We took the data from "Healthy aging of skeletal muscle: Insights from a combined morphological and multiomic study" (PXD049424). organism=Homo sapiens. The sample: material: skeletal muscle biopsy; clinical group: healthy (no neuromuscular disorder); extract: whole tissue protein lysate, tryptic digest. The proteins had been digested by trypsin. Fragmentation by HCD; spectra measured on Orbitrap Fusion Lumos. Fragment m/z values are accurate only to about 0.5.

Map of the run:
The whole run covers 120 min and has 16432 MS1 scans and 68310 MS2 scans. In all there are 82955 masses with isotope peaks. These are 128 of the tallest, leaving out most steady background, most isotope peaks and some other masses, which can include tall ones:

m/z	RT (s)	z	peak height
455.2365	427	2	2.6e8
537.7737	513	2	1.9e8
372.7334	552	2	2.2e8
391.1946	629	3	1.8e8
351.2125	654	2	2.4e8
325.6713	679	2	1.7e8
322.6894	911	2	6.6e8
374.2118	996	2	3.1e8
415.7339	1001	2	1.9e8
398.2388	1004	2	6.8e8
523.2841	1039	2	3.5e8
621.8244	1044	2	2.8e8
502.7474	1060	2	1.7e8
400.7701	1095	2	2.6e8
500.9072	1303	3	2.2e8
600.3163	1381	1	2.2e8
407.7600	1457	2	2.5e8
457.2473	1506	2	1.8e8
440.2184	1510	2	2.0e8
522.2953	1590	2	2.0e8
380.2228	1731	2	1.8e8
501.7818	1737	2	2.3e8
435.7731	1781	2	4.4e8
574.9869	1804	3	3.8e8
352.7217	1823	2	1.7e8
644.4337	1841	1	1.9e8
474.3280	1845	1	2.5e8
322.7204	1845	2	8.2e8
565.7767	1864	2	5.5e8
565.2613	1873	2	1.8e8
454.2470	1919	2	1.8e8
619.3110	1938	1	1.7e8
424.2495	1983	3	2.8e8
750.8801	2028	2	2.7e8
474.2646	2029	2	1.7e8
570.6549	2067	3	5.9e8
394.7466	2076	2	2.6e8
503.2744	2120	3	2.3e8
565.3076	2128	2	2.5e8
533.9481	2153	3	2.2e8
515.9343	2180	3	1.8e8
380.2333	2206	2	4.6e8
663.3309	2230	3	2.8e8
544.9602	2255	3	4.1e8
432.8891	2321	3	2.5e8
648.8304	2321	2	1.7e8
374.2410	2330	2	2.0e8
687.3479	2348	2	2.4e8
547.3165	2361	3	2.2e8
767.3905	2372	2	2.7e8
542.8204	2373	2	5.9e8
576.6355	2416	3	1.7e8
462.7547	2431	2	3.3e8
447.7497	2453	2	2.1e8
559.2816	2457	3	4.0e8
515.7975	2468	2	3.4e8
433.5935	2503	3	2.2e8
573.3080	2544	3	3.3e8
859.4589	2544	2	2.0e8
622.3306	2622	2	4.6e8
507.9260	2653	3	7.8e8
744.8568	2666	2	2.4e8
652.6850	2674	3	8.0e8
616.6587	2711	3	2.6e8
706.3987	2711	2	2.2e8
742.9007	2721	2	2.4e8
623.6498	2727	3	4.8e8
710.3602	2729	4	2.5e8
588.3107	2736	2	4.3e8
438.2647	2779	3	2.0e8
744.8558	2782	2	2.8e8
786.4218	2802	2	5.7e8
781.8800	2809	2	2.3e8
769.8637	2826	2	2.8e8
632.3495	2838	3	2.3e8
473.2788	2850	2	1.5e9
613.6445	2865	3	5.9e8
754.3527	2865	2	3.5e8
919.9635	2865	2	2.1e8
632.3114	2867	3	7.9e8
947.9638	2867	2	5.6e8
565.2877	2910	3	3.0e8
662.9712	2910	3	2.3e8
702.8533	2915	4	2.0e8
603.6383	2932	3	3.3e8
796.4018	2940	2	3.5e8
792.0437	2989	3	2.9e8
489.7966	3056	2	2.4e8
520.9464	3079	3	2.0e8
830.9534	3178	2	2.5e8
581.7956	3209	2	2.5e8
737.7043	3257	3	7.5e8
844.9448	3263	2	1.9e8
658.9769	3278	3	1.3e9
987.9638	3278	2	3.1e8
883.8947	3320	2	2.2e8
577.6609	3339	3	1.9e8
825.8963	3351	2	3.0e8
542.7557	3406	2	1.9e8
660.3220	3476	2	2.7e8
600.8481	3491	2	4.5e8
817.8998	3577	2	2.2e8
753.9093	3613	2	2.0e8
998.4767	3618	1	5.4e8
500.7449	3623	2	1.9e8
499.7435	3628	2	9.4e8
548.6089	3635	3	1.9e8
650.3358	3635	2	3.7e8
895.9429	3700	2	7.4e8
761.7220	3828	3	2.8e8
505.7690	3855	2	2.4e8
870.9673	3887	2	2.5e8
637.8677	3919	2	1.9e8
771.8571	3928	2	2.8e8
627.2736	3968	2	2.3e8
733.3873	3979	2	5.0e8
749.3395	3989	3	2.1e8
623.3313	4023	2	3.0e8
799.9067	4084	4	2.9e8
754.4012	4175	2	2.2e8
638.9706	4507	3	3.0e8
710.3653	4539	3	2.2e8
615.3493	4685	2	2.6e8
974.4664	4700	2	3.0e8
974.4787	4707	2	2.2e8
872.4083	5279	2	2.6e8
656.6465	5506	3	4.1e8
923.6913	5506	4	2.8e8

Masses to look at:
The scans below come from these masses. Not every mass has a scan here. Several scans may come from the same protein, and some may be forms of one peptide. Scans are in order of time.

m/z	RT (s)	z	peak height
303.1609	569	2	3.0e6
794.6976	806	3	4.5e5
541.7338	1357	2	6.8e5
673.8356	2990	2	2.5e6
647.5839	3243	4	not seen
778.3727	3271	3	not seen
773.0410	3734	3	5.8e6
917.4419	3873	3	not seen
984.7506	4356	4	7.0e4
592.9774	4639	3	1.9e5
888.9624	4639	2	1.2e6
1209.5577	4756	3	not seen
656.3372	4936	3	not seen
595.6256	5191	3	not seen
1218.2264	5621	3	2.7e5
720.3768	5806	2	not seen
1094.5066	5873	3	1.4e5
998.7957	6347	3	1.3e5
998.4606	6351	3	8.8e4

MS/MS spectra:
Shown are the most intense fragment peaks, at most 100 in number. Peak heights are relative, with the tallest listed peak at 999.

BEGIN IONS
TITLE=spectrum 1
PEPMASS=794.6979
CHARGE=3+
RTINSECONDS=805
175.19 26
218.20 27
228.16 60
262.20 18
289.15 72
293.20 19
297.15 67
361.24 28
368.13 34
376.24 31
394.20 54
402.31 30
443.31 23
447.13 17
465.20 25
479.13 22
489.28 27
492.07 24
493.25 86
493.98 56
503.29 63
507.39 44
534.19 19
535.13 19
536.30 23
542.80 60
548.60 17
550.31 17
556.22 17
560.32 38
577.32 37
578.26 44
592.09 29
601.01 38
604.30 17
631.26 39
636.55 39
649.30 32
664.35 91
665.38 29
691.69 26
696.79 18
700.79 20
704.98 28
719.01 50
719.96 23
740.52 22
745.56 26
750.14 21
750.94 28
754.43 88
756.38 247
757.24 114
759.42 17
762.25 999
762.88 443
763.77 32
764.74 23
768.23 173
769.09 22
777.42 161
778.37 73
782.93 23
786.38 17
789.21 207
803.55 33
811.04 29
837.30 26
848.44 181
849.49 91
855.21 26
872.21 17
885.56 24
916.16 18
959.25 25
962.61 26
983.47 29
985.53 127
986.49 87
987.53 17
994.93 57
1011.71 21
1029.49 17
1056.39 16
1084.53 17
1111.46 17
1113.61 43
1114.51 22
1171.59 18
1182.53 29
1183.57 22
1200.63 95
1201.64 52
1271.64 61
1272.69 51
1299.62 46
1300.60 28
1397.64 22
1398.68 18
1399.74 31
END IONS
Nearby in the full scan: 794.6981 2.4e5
Assigned peaks: {"762.25": "p-H3PO4+++", "848.44": "y8", "768.23": "b14++", "777.42": "y7", "985.53": "y9", "1200.63": "y11", "664.35": "y6", "849.49": "y8 isotope", "754.43": "b15-H3PO4++", "986.49": "y9 isotope", "493.25": "y9++", "778.37": "y7 isotope", "289.15": "y5++", "297.15": "b3-H3PO4", "1271.64": "y12", "542.80": "b11-H3PO4++", "1201.64": "y11 isotope", "1272.69": "y12 isotope", "1299.62": "b13-H3PO4", "507.39": "b10-H3PO4++", "636.55": "y12++", "560.32": "y5-NH3", "601.01": "y11++", "577.32": "y5", "368.13": "b4-H3PO4", "803.55": "b15++", "1399.74": "y13", "983.47": "b9", "665.38": "y6 isotope", "1182.53": "b11", "811.04": "b16-H3PO4++", "361.24": "y3", "1300.60": "b13-H3PO4 isotope", "837.30": "b8-H2O", "175.19": "y1", "962.61": "b19-H3PO4++", "443.31": "b9-H3PO4++", "1397.64": "b13", "1398.68": "b13 isotope", "1171.59": "b12-H3PO4", "262.20": "y2", "1084.53": "b11-H3PO4", "1111.46": "b10"}
Candidate sequences:
  RAS(ph)ASSSQQQASQHALSSEVSR - likely, 80%
  RASAS(ph)SSQQQASQHALSSEVSR - long shot, 10%
Positional isomers that this scan does not fully resolve.

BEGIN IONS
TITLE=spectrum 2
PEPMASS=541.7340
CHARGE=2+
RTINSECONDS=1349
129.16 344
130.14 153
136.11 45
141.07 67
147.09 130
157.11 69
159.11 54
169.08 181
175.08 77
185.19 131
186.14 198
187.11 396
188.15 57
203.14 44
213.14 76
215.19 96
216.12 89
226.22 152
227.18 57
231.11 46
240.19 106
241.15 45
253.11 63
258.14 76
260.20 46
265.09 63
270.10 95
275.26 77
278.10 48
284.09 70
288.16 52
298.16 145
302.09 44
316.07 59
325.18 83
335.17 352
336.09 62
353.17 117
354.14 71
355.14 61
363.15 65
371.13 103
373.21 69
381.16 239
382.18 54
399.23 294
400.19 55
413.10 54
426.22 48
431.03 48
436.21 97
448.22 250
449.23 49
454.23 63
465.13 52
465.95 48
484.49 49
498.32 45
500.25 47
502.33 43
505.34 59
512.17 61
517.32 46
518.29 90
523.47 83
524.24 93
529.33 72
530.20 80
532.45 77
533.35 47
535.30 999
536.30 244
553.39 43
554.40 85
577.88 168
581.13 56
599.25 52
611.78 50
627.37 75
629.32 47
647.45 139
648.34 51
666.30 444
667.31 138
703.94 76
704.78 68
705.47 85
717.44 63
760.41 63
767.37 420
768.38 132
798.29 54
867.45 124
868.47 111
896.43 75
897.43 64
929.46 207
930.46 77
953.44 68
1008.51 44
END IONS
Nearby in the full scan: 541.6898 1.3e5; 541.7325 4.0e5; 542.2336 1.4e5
Assigned peaks: {"535.30": "y5", "666.30": "y6", "767.37": "y7", "187.11": "b2", "335.17": "y3", "399.23": "b4-H2O", "448.22": "y4", "536.30": "y5 isotope", "169.08": "b2-H2O", "298.16": "b3-H2O", "667.31": "y6 isotope", "768.38": "y7 isotope", "518.29": "y5-NH3", "530.20": "b5-H2O", "175.08": "y1", "896.43": "y8", "157.11": "y1-H2O", "953.44": "y9", "316.07": "b3", "159.11": "a2", "288.16": "a3", "449.23": "y4 isotope", "278.10": "y2", "517.32": "y5-H2O"}
Candidate sequences:
  EGETMSLGCR - very likely, 90%

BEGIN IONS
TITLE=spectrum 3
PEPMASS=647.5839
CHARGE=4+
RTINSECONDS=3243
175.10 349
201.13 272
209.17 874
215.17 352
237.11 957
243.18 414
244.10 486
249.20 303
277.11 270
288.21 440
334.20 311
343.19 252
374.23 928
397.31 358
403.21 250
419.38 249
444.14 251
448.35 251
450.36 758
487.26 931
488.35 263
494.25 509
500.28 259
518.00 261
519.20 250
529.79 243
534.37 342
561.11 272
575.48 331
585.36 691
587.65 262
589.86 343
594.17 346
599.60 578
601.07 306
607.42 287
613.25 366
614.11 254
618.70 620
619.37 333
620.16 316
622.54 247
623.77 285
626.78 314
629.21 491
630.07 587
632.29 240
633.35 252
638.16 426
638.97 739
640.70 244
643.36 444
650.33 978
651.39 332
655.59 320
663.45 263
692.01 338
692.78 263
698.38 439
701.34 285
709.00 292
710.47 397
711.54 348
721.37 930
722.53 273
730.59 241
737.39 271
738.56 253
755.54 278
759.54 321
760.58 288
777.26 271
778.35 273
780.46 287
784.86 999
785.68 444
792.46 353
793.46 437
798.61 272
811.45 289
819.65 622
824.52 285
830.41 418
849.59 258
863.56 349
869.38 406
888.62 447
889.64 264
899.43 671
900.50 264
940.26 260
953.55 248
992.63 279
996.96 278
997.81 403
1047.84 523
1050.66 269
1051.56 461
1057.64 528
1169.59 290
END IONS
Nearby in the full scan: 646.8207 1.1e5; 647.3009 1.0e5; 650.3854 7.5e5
Assigned peaks: {"650.33": "y5", "237.11": "b2", "487.26": "y4", "721.37": "y6", "374.23": "y3", "209.17": "a2", "599.60": "b11++ or b16+++", "1047.84": "y18++", "494.25": "b5", "643.36": "p-H2O++++", "792.46": "y7", "175.10": "y1", "651.39": "y5 isotope", "811.45": "b8", "824.52": "y14++", "701.34": "b19+++", "992.63": "y9", "755.54": "y20+++", "996.96": "y17++", "722.53": "y6 isotope", "798.61": "b14++", "488.35": "y4 isotope", "633.35": "y5-NH3", "632.29": "y5-H2O"}
Candidate sequences:
  HVSGITDTEEERIKEAAAYIAQR - near certain, 99%

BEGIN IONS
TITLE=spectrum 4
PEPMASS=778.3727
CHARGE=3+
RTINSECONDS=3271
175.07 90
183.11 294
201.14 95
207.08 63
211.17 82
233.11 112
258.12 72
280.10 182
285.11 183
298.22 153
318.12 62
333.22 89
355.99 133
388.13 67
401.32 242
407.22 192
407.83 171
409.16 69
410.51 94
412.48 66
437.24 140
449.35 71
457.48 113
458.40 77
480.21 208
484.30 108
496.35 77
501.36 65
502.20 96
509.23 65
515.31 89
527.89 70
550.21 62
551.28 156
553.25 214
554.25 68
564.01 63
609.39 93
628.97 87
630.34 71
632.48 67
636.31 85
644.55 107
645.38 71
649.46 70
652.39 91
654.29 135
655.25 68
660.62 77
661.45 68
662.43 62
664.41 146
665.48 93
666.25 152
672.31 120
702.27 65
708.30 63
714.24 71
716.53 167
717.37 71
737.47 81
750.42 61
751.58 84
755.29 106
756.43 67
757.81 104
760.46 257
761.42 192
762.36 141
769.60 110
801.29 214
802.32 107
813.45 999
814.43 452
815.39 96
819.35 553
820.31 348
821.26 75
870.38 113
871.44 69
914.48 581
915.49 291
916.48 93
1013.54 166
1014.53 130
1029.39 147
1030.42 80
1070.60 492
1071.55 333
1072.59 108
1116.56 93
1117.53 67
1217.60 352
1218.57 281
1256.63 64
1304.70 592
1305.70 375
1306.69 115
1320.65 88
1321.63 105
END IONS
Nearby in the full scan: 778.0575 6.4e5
Assigned peaks: {"813.45": "y7", "1304.70": "y12", "914.48": "y8", "819.35": "b8", "1070.60": "y10", "814.43": "y7 isotope", "1305.70": "y12 isotope", "1217.60": "y11", "820.31": "b8 isotope", "1071.55": "y10 isotope", "915.49": "y8 isotope", "1218.57": "y11 isotope", "553.25": "y5 or b6-H2O", "407.22": "y7++", "285.11": "b2", "1013.54": "y9", "1029.39": "b10", "654.29": "b7-H2O", "1014.53": "y9 isotope", "672.31": "b7", "484.30": "b5", "757.81": "y14++", "410.51": "b8++", "609.39": "y11++", "1116.56": "b11", "175.07": "y1", "333.22": "y3", "515.31": "b10++", "1320.65": "b13", "1030.42": "b10 isotope", "496.35": "y4", "655.25": "b7-H2O isotope", "1117.53": "b11 isotope", "632.48": "b12++", "207.08": "b4++"}
Candidate sequences:
  FHAGASTM(ox)PLSFGVTPYGYASR - near certain, 99%

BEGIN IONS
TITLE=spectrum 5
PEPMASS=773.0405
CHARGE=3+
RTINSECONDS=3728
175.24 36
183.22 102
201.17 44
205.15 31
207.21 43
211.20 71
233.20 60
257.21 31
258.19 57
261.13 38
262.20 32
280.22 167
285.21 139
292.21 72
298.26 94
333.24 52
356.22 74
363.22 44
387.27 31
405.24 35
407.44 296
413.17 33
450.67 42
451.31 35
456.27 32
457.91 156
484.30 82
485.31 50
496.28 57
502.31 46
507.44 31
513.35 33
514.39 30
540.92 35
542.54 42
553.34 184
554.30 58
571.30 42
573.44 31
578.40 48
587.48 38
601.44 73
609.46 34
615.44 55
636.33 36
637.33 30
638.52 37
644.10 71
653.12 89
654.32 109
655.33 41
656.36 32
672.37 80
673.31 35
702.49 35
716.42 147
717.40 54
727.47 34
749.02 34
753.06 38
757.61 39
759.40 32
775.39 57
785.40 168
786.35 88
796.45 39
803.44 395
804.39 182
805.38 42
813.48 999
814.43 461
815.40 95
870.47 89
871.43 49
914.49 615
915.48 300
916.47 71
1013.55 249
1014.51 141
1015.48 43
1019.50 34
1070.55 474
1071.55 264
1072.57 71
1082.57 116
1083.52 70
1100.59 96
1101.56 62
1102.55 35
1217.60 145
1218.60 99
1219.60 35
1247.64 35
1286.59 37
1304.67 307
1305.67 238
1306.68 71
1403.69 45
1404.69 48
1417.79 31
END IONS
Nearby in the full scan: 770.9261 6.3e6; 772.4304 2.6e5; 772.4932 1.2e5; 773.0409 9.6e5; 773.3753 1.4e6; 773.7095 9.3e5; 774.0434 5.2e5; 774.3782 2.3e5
Compared with scan 4, the neutral mass is about 16.00 Da lighter. Recurring here: that scan's y3, y4, y7, y7++, y8, y10, y11 and y11++. Moved by the same mass: scan 4's b8 to 803.44, b11 to 1100.59.
Assigned peaks: {"813.48": "y7", "914.49": "y8", "1070.55": "y10", "814.43": "y7 isotope", "803.44": "b8", "1304.67": "y12 or b13", "915.48": "y8 isotope", "407.44": "y7++", "1071.55": "y10 isotope", "1013.55": "y9 or b10", "553.34": "y5", "804.39": "b8 isotope", "785.40": "b8-H2O", "457.91": "y8++", "716.42": "y6", "1217.60": "y11", "285.21": "b2", "1082.57": "b11-H2O", "654.32": "b7-H2O", "1218.60": "y11 isotope", "1100.59": "b11", "653.12": "y12++ or b13++", "786.35": "b8-H2O isotope", "484.30": "b5", "672.37": "b7", "356.22": "b3", "1083.52": "b11-H2O isotope", "1101.56": "b11 isotope", "554.30": "y5 isotope", "496.28": "y4", "717.40": "y6 isotope", "333.24": "y3", "1404.69": "b14 isotope", "1403.69": "b14", "571.30": "b6", "655.33": "b7-H2O isotope", "796.45": "y7-NH3", "753.06": "b15++", "175.24": "y1", "702.49": "b14++", "1247.64": "b12", "673.31": "b7 isotope", "609.46": "y11++", "413.17": "b4", "1417.79": "y13", "257.21": "a2"}
Candidate sequences:
  FHAGASTMPLSFGVTPYGYASR - near certain, 99%

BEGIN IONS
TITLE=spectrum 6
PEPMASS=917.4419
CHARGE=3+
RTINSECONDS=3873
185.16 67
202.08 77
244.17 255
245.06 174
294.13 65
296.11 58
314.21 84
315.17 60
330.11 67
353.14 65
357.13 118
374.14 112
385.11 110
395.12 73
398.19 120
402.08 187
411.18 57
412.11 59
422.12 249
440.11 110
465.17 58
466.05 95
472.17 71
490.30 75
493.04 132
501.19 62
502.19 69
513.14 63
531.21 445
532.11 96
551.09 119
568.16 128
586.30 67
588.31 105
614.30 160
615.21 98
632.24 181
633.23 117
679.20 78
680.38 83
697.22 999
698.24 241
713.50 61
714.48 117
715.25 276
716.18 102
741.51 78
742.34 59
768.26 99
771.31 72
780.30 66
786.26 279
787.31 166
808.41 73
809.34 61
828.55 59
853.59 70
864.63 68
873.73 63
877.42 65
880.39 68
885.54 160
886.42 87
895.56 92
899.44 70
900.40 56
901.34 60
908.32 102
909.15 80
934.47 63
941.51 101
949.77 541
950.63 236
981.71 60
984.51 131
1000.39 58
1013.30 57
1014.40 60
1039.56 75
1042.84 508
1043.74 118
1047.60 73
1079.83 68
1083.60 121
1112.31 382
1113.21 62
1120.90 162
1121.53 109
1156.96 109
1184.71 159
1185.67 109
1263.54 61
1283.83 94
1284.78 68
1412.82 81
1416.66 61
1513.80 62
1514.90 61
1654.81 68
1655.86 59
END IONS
Assigned peaks: {"949.77": "y18++", "1042.84": "y20++", "244.17": "y2", "422.12": "b4-H2O", "1120.90": "y22++", "885.54": "y8", "1184.71": "y11", "493.04": "y9++ or b5-H2O", "984.51": "y9", "568.16": "b6", "1083.60": "y10", "551.09": "b6-NH3", "357.13": "y3 or y6++", "440.11": "b4", "1185.67": "y11 isotope", "1283.83": "y12", "886.42": "y8 isotope", "1412.82": "y13", "1284.78": "y12 isotope", "353.14": "b3", "1513.80": "y14", "1514.90": "y14 isotope", "713.50": "y6", "412.11": "a4", "828.55": "y7"}
Candidate sequences:
  C[+47.9847]SNSAGVGEPSEATEVTVVGDKLDIPK - toss-up, 40%

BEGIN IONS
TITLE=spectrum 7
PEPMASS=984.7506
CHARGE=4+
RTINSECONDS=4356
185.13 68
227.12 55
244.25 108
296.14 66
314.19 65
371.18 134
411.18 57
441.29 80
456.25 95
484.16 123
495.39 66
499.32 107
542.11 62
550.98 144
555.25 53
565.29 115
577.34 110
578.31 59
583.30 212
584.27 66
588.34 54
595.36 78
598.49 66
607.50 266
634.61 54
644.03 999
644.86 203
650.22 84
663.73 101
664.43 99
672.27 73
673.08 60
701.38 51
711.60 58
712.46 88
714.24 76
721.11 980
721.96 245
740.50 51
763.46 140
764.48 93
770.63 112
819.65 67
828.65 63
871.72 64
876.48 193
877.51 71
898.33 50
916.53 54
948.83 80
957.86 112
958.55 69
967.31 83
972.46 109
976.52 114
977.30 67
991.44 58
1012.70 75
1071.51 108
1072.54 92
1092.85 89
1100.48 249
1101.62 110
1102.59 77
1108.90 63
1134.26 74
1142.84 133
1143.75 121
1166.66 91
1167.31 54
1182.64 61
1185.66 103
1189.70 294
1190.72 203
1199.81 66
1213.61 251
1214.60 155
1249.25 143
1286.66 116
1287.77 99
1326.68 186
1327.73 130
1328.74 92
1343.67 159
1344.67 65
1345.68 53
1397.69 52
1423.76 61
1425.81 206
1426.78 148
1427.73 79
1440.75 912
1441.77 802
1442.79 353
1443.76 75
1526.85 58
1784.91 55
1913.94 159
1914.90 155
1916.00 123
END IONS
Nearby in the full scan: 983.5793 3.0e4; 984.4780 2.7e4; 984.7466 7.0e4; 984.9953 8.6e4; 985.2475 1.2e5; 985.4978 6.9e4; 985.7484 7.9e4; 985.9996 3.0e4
Assigned peaks: {"644.03": "y12++", "721.11": "y14++", "1440.75": "y14", "1441.77": "y14 isotope", "1189.70": "y11", "607.50": "b11++", "1213.61": "b11", "1100.48": "b10", "1425.81": "b13", "1190.72": "y11 isotope", "876.48": "y8", "1326.68": "b12", "1913.94": "b17", "1343.67": "y13", "1214.60": "b11 isotope", "1914.90": "b17 isotope", "1426.78": "b13 isotope", "550.98": "b10++", "763.46": "y7", "1142.84": "b21++", "1327.73": "b12 isotope", "1286.66": "y12", "770.63": "y15++", "1101.62": "b10 isotope", "577.34": "y5", "972.46": "b9", "244.25": "b2", "499.32": "b5", "1185.66": "a11", "1287.77": "y12 isotope", "595.36": "y11++", "672.27": "y13++", "877.51": "y8 isotope", "1344.67": "y13 isotope", "828.65": "b15++", "1423.76": "y14-NH3", "991.44": "y9", "1526.85": "b14", "411.18": "b4-NH3", "1784.91": "b16", "227.12": "b2-NH3", "898.33": "b8-NH3"}
Candidate sequences:
  SRPSAPW(diox)TGQIIVTEEEPSEGIVPGPPTDLSVTEATR - very likely, 85%

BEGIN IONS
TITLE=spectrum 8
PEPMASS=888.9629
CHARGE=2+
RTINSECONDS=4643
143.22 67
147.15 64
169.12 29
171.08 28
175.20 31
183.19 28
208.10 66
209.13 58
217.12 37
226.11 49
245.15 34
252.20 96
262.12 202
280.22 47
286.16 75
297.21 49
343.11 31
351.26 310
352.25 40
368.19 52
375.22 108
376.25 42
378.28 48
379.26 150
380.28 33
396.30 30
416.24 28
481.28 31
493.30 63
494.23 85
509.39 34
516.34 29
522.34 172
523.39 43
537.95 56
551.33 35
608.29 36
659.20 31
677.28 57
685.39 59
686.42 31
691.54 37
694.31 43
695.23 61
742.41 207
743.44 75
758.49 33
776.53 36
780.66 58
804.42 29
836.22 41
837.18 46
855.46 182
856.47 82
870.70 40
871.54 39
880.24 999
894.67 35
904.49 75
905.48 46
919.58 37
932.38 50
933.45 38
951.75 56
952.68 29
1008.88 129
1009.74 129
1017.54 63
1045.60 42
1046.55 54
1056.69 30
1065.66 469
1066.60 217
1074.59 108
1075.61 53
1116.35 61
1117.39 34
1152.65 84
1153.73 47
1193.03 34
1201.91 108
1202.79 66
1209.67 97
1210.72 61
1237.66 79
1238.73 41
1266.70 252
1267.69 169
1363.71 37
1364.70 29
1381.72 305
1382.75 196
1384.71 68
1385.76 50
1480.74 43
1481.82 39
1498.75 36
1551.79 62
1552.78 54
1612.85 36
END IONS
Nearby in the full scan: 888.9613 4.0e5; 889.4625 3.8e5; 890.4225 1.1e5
Assigned peaks: {"880.24": "p-H2O++", "1065.66": "y9", "1381.72": "y13", "1266.70": "y12", "1066.60": "y9 isotope", "742.41": "y6", "262.12": "y2", "1382.75": "y13 isotope", "855.46": "y7", "522.34": "y4", "1267.69": "y12 isotope", "379.26": "b4-NH3", "375.22": "y3", "1074.59": "b12-H2O", "1209.67": "y11", "494.23": "b5-NH3", "1152.65": "y10", "856.47": "y7 isotope", "1237.66": "b13-H2O", "904.49": "b10-H2O", "743.44": "y6 isotope", "1384.71": "b14-H2O", "208.10": "b2-H2O", "147.15": "y1", "1017.54": "b11-H2O", "493.30": "b5-H2O", "1551.79": "y15", "695.23": "b8-NH3", "1210.72": "y11 isotope", "685.39": "y5", "1552.78": "y15 isotope", "368.19": "a4", "297.21": "b3", "226.11": "b2", "378.28": "b4-H2O", "1153.73": "y10 isotope", "280.22": "b3-NH3", "523.39": "y4 isotope", "1480.74": "y14", "694.31": "b8-H2O", "1481.82": "y14 isotope", "1363.71": "y13-H2O", "1498.75": "b15-NH3", "608.29": "b7-NH3", "1612.85": "b16-H2O", "551.33": "b6-NH3", "245.15": "y2-NH3", "380.28": "b4-NH3 isotope", "686.42": "y5 isotope", "396.30": "b4"}
Candidate sequences:
  QPAVDGGSPILGYFIDK - near certain, 99%

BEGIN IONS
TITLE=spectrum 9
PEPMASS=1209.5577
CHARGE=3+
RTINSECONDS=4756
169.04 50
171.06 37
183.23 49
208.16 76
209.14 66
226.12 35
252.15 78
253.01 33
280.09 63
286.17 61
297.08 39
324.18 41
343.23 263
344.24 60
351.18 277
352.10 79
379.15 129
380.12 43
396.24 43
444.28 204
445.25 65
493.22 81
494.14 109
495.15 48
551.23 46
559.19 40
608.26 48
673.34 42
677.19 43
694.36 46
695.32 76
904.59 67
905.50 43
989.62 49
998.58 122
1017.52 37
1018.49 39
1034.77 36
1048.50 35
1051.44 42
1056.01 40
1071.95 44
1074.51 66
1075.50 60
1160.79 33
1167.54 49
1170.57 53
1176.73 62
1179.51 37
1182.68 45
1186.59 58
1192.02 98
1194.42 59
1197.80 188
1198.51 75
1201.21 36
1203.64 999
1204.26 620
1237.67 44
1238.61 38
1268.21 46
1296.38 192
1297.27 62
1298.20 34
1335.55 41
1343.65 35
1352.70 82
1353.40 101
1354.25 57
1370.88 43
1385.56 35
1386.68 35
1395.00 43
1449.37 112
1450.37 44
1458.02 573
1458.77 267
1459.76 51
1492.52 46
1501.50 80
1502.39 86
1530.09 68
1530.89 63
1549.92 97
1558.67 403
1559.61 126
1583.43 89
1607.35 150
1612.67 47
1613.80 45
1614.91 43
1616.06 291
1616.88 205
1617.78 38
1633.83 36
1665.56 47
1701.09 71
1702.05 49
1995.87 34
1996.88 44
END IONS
Compared with scan 8, this peptide measures about 1849.74 Da heavier. The peaks in common include scan 8's b2, b3 and b4.
Assigned peaks: {"1203.64": "p-H2O+++", "1458.02": "y26++", "1558.67": "y29++", "1616.06": "y30++", "343.23": "y3", "444.28": "y4", "1296.38": "y23++", "1607.35": "y30-H2O++", "379.15": "b4-NH3", "1449.37": "y26-H2O++", "494.14": "b5-NH3", "1353.40": "y24++ or b26-H2O++", "1549.92": "y29-H2O++", "1583.43": "b30-H2O++", "493.22": "b5-H2O", "1501.50": "y27++", "208.16": "b2-H2O", "695.32": "b8-NH3", "445.25": "y4 isotope", "1186.59": "y21++", "608.26": "b7-NH3", "495.15": "b5-NH3 isotope", "694.36": "b8-H2O", "1268.21": "y22++", "551.23": "b6-NH3", "1237.67": "b13-H2O", "396.24": "b4", "380.12": "b4-NH3 isotope", "673.34": "y6", "559.19": "y5", "297.08": "b3", "1018.49": "b11-NH3", "1017.52": "b11-H2O", "226.12": "b2"}
Candidate sequences:
  QPAVDGGSPILGYFIDKCEVGTDSWSQCNDTPVK - very likely, 90%

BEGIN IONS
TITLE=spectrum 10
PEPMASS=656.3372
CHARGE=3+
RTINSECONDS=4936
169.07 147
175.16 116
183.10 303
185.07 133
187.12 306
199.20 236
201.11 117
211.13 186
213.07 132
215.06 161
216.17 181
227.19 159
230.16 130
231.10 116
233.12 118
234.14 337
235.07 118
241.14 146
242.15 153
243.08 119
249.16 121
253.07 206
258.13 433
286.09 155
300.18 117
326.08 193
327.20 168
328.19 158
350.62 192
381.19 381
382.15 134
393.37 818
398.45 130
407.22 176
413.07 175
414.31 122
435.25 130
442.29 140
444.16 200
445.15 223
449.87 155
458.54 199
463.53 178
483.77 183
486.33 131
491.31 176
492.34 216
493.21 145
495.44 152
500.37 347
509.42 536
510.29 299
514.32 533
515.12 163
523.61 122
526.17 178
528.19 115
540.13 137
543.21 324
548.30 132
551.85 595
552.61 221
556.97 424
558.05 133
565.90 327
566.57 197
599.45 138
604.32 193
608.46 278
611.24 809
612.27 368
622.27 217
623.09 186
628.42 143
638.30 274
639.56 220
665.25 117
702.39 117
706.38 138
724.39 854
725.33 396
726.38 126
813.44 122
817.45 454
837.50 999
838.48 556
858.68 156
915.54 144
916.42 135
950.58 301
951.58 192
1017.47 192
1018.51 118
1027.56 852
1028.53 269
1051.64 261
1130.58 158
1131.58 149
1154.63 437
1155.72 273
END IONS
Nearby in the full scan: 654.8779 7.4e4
Assigned peaks: {"837.50": "y7", "724.39": "y6", "611.24": "y5", "838.48": "y7 isotope", "509.42": "b9++", "1154.63": "y10", "556.97": "b10-H2O++", "725.33": "y6 isotope", "381.19": "y3", "612.27": "y5 isotope", "234.14": "y2", "565.90": "b10++", "950.58": "y8", "1155.72": "y10 isotope", "1051.64": "y9", "622.27": "b11++", "253.07": "b2", "350.62": "b6++", "951.58": "y8 isotope", "1017.47": "b9", "216.17": "y2-H2O", "407.22": "b7++", "1130.58": "b10", "915.54": "y16++", "706.38": "y6-H2O", "813.44": "b7", "1018.51": "b9 isotope", "528.19": "b4"}
Candidate sequences:
  HDFKDGICTLLITEFSK - very likely, 90%

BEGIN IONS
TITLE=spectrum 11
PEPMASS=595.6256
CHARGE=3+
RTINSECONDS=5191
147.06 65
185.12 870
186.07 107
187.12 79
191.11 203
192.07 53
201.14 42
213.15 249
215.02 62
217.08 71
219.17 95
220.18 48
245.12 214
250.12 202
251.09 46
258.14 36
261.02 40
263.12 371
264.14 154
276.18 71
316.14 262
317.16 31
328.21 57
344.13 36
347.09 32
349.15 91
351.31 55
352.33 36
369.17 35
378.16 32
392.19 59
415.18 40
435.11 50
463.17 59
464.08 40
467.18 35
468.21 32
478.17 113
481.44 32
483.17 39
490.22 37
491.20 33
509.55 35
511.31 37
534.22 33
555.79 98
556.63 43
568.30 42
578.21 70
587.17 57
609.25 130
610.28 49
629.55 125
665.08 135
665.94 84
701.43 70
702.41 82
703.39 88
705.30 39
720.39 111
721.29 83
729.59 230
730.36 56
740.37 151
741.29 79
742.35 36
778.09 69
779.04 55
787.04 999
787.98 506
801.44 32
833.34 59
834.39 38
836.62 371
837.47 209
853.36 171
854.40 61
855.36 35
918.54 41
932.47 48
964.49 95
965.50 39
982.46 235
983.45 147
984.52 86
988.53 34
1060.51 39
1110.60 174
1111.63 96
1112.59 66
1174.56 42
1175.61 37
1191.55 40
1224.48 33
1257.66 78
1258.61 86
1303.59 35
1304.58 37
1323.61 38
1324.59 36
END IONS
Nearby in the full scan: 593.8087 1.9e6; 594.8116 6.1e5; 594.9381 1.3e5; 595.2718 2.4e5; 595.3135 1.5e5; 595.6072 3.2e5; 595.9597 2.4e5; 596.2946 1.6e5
Assigned peaks: {"787.04": "y13++", "185.12": "a2", "836.62": "y14++", "213.15": "b2", "982.46": "y8", "729.59": "y12++", "250.12": "y2", "1110.60": "y9", "853.36": "y7", "740.37": "y6", "983.45": "y8 isotope", "665.08": "y11++", "609.25": "y5", "629.55": "y10++", "478.17": "y4", "720.39": "y12-H2O++", "555.79": "y9++", "1111.63": "y9 isotope", "349.15": "y3", "741.29": "y6 isotope", "1257.66": "y10", "147.06": "y1", "854.40": "y7 isotope", "328.21": "b3", "610.28": "y5 isotope", "932.47": "b8"}
Candidate sequences:
  LVDEAFKELMMEVCK - very likely, 90%

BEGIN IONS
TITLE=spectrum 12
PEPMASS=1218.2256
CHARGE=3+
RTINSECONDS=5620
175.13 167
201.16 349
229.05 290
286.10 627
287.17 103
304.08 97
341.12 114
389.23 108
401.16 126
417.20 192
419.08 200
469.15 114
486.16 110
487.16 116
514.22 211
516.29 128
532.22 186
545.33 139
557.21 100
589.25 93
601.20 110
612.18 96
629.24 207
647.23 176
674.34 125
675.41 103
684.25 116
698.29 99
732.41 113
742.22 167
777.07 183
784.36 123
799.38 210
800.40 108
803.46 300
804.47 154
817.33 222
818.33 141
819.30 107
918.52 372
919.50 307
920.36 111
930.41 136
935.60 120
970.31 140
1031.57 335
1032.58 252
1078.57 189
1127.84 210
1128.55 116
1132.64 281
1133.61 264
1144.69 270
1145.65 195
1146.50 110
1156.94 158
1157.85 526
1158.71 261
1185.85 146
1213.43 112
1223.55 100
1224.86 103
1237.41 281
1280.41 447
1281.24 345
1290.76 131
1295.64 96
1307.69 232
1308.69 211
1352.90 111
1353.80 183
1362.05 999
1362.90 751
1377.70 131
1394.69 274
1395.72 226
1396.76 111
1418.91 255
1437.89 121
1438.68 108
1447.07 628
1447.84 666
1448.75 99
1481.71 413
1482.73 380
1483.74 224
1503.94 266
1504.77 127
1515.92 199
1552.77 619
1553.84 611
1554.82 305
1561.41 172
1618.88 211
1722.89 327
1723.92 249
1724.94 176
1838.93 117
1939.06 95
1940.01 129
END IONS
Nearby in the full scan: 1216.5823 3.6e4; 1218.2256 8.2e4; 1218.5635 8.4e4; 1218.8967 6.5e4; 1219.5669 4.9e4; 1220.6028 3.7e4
Assigned peaks: nothing assigned
Candidate sequences: unknown

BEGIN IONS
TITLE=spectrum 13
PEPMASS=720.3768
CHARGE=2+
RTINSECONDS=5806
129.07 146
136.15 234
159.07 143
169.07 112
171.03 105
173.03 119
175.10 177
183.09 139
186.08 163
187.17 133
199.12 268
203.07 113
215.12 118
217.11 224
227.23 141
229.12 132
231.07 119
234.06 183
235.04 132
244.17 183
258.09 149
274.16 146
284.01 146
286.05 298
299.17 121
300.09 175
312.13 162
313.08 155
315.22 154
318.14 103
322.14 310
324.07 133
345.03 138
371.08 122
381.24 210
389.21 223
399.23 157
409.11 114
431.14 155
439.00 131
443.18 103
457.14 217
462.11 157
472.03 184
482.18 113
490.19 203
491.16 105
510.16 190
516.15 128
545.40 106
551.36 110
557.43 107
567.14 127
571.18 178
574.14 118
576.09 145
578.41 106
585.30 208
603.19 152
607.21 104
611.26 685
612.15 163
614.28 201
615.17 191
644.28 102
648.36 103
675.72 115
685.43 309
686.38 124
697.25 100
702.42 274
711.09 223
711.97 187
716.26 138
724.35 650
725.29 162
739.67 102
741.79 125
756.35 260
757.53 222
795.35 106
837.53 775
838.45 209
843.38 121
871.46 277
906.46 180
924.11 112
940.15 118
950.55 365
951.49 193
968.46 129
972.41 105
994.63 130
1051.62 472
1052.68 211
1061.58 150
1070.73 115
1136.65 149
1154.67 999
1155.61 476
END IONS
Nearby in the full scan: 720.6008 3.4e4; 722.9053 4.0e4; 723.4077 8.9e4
Against scan 10, the neutral mass is about 527.25 Da lighter. Recurring here: that scan's y2, y3, y5, y6, y7, y8, y9 and y10. Moved by the same mass: scan 10's b7 to 286.05 (b3 here), b9 to 490.19 (b5 here), b10 to 603.19 (b6 here).
Assigned peaks: {"1154.67": "y10", "837.53": "y7", "611.26": "y5", "724.35": "y6", "1155.61": "y10 isotope", "1051.62": "y9", "950.55": "y8", "286.05": "b3", "217.11": "y2-NH3", "389.21": "b4", "1052.68": "y9 isotope", "381.24": "y3", "838.45": "y7 isotope", "585.30": "b6-H2O", "490.19": "b5", "951.49": "y8 isotope", "510.16": "y4", "234.06": "y2", "612.15": "y5 isotope", "725.29": "y6 isotope", "603.19": "b6", "258.09": "a3", "1136.65": "y10-H2O", "129.07": "y1-H2O", "371.08": "b4-H2O", "173.03": "b2"}
Candidate sequences:
  DGICTLLITEFSK - very likely, 90%

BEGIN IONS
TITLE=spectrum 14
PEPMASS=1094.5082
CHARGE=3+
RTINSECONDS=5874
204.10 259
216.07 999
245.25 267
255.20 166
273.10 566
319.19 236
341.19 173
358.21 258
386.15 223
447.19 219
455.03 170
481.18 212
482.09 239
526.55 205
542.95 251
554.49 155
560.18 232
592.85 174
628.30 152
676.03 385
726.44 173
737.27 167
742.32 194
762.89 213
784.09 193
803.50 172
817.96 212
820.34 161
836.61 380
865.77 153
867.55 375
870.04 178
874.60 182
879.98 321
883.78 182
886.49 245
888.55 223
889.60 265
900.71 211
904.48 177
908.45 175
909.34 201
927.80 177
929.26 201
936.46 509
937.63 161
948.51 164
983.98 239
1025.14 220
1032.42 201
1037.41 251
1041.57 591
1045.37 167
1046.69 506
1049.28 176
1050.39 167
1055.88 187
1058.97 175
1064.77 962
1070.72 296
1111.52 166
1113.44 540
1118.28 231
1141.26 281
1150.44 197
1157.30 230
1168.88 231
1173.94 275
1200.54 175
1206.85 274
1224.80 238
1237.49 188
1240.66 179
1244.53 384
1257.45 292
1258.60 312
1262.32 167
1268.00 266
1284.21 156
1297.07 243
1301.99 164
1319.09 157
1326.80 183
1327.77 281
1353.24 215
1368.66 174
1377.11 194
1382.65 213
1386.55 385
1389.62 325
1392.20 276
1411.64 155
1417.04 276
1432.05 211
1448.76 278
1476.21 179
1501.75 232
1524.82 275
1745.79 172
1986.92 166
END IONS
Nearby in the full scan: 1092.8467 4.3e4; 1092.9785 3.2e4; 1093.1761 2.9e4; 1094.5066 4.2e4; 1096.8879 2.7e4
Assigned peaks: {"216.07": "b2", "273.10": "b3", "1113.44": "y19-H2O++", "936.46": "y8", "1386.55": "y12", "1389.62": "b12-H2O", "1257.45": "y11", "204.10": "y2", "358.21": "a4", "1037.41": "b9", "1297.07": "b22++", "319.19": "y3", "560.18": "y5", "1501.75": "y13", "386.15": "b4", "447.19": "y4", "481.18": "b5-H2O", "742.32": "b7-NH3", "1200.54": "y10", "1368.66": "y12-H2O", "1745.79": "y15", "1986.92": "y17", "628.30": "b6"}
Candidate sequences:
  NTGIIEMFMEKLQDEDEGTYTFQLQDGK with an M+1 precursor - likely, 75%
  NTGIIEMFMEKLQ(deam)DEDEGTYTFQLQDGK - long shot, 15%
Deamidation and a 13C precursor both add about 1 Da.

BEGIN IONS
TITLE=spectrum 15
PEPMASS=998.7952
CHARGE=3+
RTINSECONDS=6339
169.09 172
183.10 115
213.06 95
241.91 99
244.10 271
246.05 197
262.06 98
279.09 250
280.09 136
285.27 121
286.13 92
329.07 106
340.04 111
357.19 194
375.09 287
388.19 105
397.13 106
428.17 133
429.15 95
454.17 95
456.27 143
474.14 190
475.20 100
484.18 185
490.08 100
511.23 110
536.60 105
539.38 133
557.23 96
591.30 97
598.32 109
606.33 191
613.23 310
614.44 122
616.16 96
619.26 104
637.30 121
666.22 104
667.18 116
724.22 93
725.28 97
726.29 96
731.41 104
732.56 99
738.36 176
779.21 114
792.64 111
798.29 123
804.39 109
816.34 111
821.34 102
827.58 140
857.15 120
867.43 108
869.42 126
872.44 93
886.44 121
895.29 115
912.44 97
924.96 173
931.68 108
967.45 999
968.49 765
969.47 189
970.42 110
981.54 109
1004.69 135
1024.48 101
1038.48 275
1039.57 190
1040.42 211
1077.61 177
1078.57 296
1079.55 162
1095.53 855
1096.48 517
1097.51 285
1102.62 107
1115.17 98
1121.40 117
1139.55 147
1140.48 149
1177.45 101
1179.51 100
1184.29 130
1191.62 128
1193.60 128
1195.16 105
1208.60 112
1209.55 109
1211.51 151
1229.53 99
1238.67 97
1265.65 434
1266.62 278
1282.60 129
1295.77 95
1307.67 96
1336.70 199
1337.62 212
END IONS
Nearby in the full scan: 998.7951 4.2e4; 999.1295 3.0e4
Assigned peaks: {"967.45": "y9", "1095.53": "y11", "968.49": "y9 isotope", "1096.48": "y11 isotope", "1265.65": "y13", "613.23": "y5", "375.09": "b3", "1266.62": "y13 isotope", "1038.48": "y10", "244.10": "b2", "1040.42": "b8", "1336.70": "y14", "474.14": "b4", "1039.57": "y10 isotope", "1139.55": "b9", "637.30": "b5", "857.15": "y17++", "1208.60": "y12", "397.13": "y3", "619.26": "b5-H2O", "1179.51": "y23++", "1115.17": "y22++", "912.44": "b7"}
Candidate sequences:
  ENMVYQFQVAAMNMAGLGAPSAVSECFK with an M+1 precursor - likely, 70%
  ENMVYQ[+0.9840]FQVAAMNMAGLGAPSAVSECFK - long shot, 15%

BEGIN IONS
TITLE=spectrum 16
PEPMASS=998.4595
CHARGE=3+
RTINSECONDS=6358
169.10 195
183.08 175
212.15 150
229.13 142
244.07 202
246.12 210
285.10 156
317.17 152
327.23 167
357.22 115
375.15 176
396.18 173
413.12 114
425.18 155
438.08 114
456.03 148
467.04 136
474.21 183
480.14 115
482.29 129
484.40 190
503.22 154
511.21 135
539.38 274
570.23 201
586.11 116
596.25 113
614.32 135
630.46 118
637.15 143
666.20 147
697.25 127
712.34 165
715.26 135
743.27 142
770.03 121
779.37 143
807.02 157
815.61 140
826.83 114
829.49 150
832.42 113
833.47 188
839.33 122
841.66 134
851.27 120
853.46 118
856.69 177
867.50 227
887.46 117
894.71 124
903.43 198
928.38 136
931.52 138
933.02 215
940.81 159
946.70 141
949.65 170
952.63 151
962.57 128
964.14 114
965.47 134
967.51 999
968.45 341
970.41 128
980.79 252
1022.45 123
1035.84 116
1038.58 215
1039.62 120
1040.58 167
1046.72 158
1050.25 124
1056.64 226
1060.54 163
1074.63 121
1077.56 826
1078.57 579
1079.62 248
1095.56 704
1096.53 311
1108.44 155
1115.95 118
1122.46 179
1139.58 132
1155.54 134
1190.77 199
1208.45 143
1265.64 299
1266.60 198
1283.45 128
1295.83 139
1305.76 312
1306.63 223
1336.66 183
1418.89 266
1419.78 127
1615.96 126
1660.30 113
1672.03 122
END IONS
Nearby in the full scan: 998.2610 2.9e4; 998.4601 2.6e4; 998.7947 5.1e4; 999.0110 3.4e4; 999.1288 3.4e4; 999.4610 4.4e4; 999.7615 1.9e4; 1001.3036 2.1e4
Assigned peaks: {"967.51": "y9", "1077.56": "y11-H2O", "1095.56": "y11", "1078.57": "y11-H2O isotope", "968.45": "y9 isotope", "1096.53": "y11 isotope", "1265.64": "y13", "1038.58": "y10", "244.07": "b2", "1266.60": "y13 isotope", "484.40": "y9++", "474.21": "b4", "1336.66": "y14", "375.15": "b3", "1040.58": "b8", "712.34": "y6", "829.49": "b14++", "1139.58": "b9", "1022.45": "b8-H2O", "1039.62": "y10 isotope", "853.46": "y8-NH3", "596.25": "y5-NH3"}
Candidate sequences:
  ENMVYQFQVAAMNMAGLGAPSAVSECFK - very likely, 90%

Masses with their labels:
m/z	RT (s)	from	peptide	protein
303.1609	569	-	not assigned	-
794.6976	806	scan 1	RAS(ph)ASSSQQQASQHALSSEVSR (site uncertain)	MYOM1
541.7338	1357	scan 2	EGETMSLGCR	MYOM1
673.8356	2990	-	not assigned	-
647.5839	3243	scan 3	HVSGITDTEEERIKEAAAYIAQR	MYOM1
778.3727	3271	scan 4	FHAGASTM(ox)PLSFGVTPYGYASR	MYOM1
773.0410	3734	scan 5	FHAGASTMPLSFGVTPYGYASR	MYOM1
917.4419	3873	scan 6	C[+47.9847]SNSAGVGEPSEATEVTVVGDKLDIPK (only a guess)	MYOM1, if the peptide is right
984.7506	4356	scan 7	SRPSAPW(diox)TGQIIVTEEEPSEGIVPGPPTDLSVTEATR	MYOM1
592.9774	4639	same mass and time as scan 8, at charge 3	QPAVDGGSPILGYFIDK	MYOM1
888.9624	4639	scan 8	QPAVDGGSPILGYFIDK	MYOM1
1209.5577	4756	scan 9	QPAVDGGSPILGYFIDKCEVGTDSWSQCNDTPVK	MYOM1
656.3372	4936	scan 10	HDFKDGICTLLITEFSK	MYOM1
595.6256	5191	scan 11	LVDEAFKELMMEVCK	MYOM1
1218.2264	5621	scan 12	not assigned	-
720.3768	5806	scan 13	DGICTLLITEFSK	MYOM1
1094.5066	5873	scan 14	NTGIIEMFMEKLQDEDEGTYTFQLQDGK with an M+1 precursor (uncertain)	MYOM1
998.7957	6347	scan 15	ENMVYQFQVAAMNMAGLGAPSAVSECFK with an M+1 precursor (modification uncertain)	MYOM1
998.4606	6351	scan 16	ENMVYQFQVAAMNMAGLGAPSAVSECFK	MYOM1

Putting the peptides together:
- Scans 1, 2, 3, 4, 5, 7, 8, 9, 10, 11, 13, 14, 15 and 16: 12 peptides of Myomesin-1 (MYOM1, P52179). These scans cover residues 63-84, 147-169, 381-402, 418-427, 532-565, 615-651, 1003-1030, 1297-1324, 1404-1420 and 1443-1457 of its 1685 residues. Scan 6 may belong here too.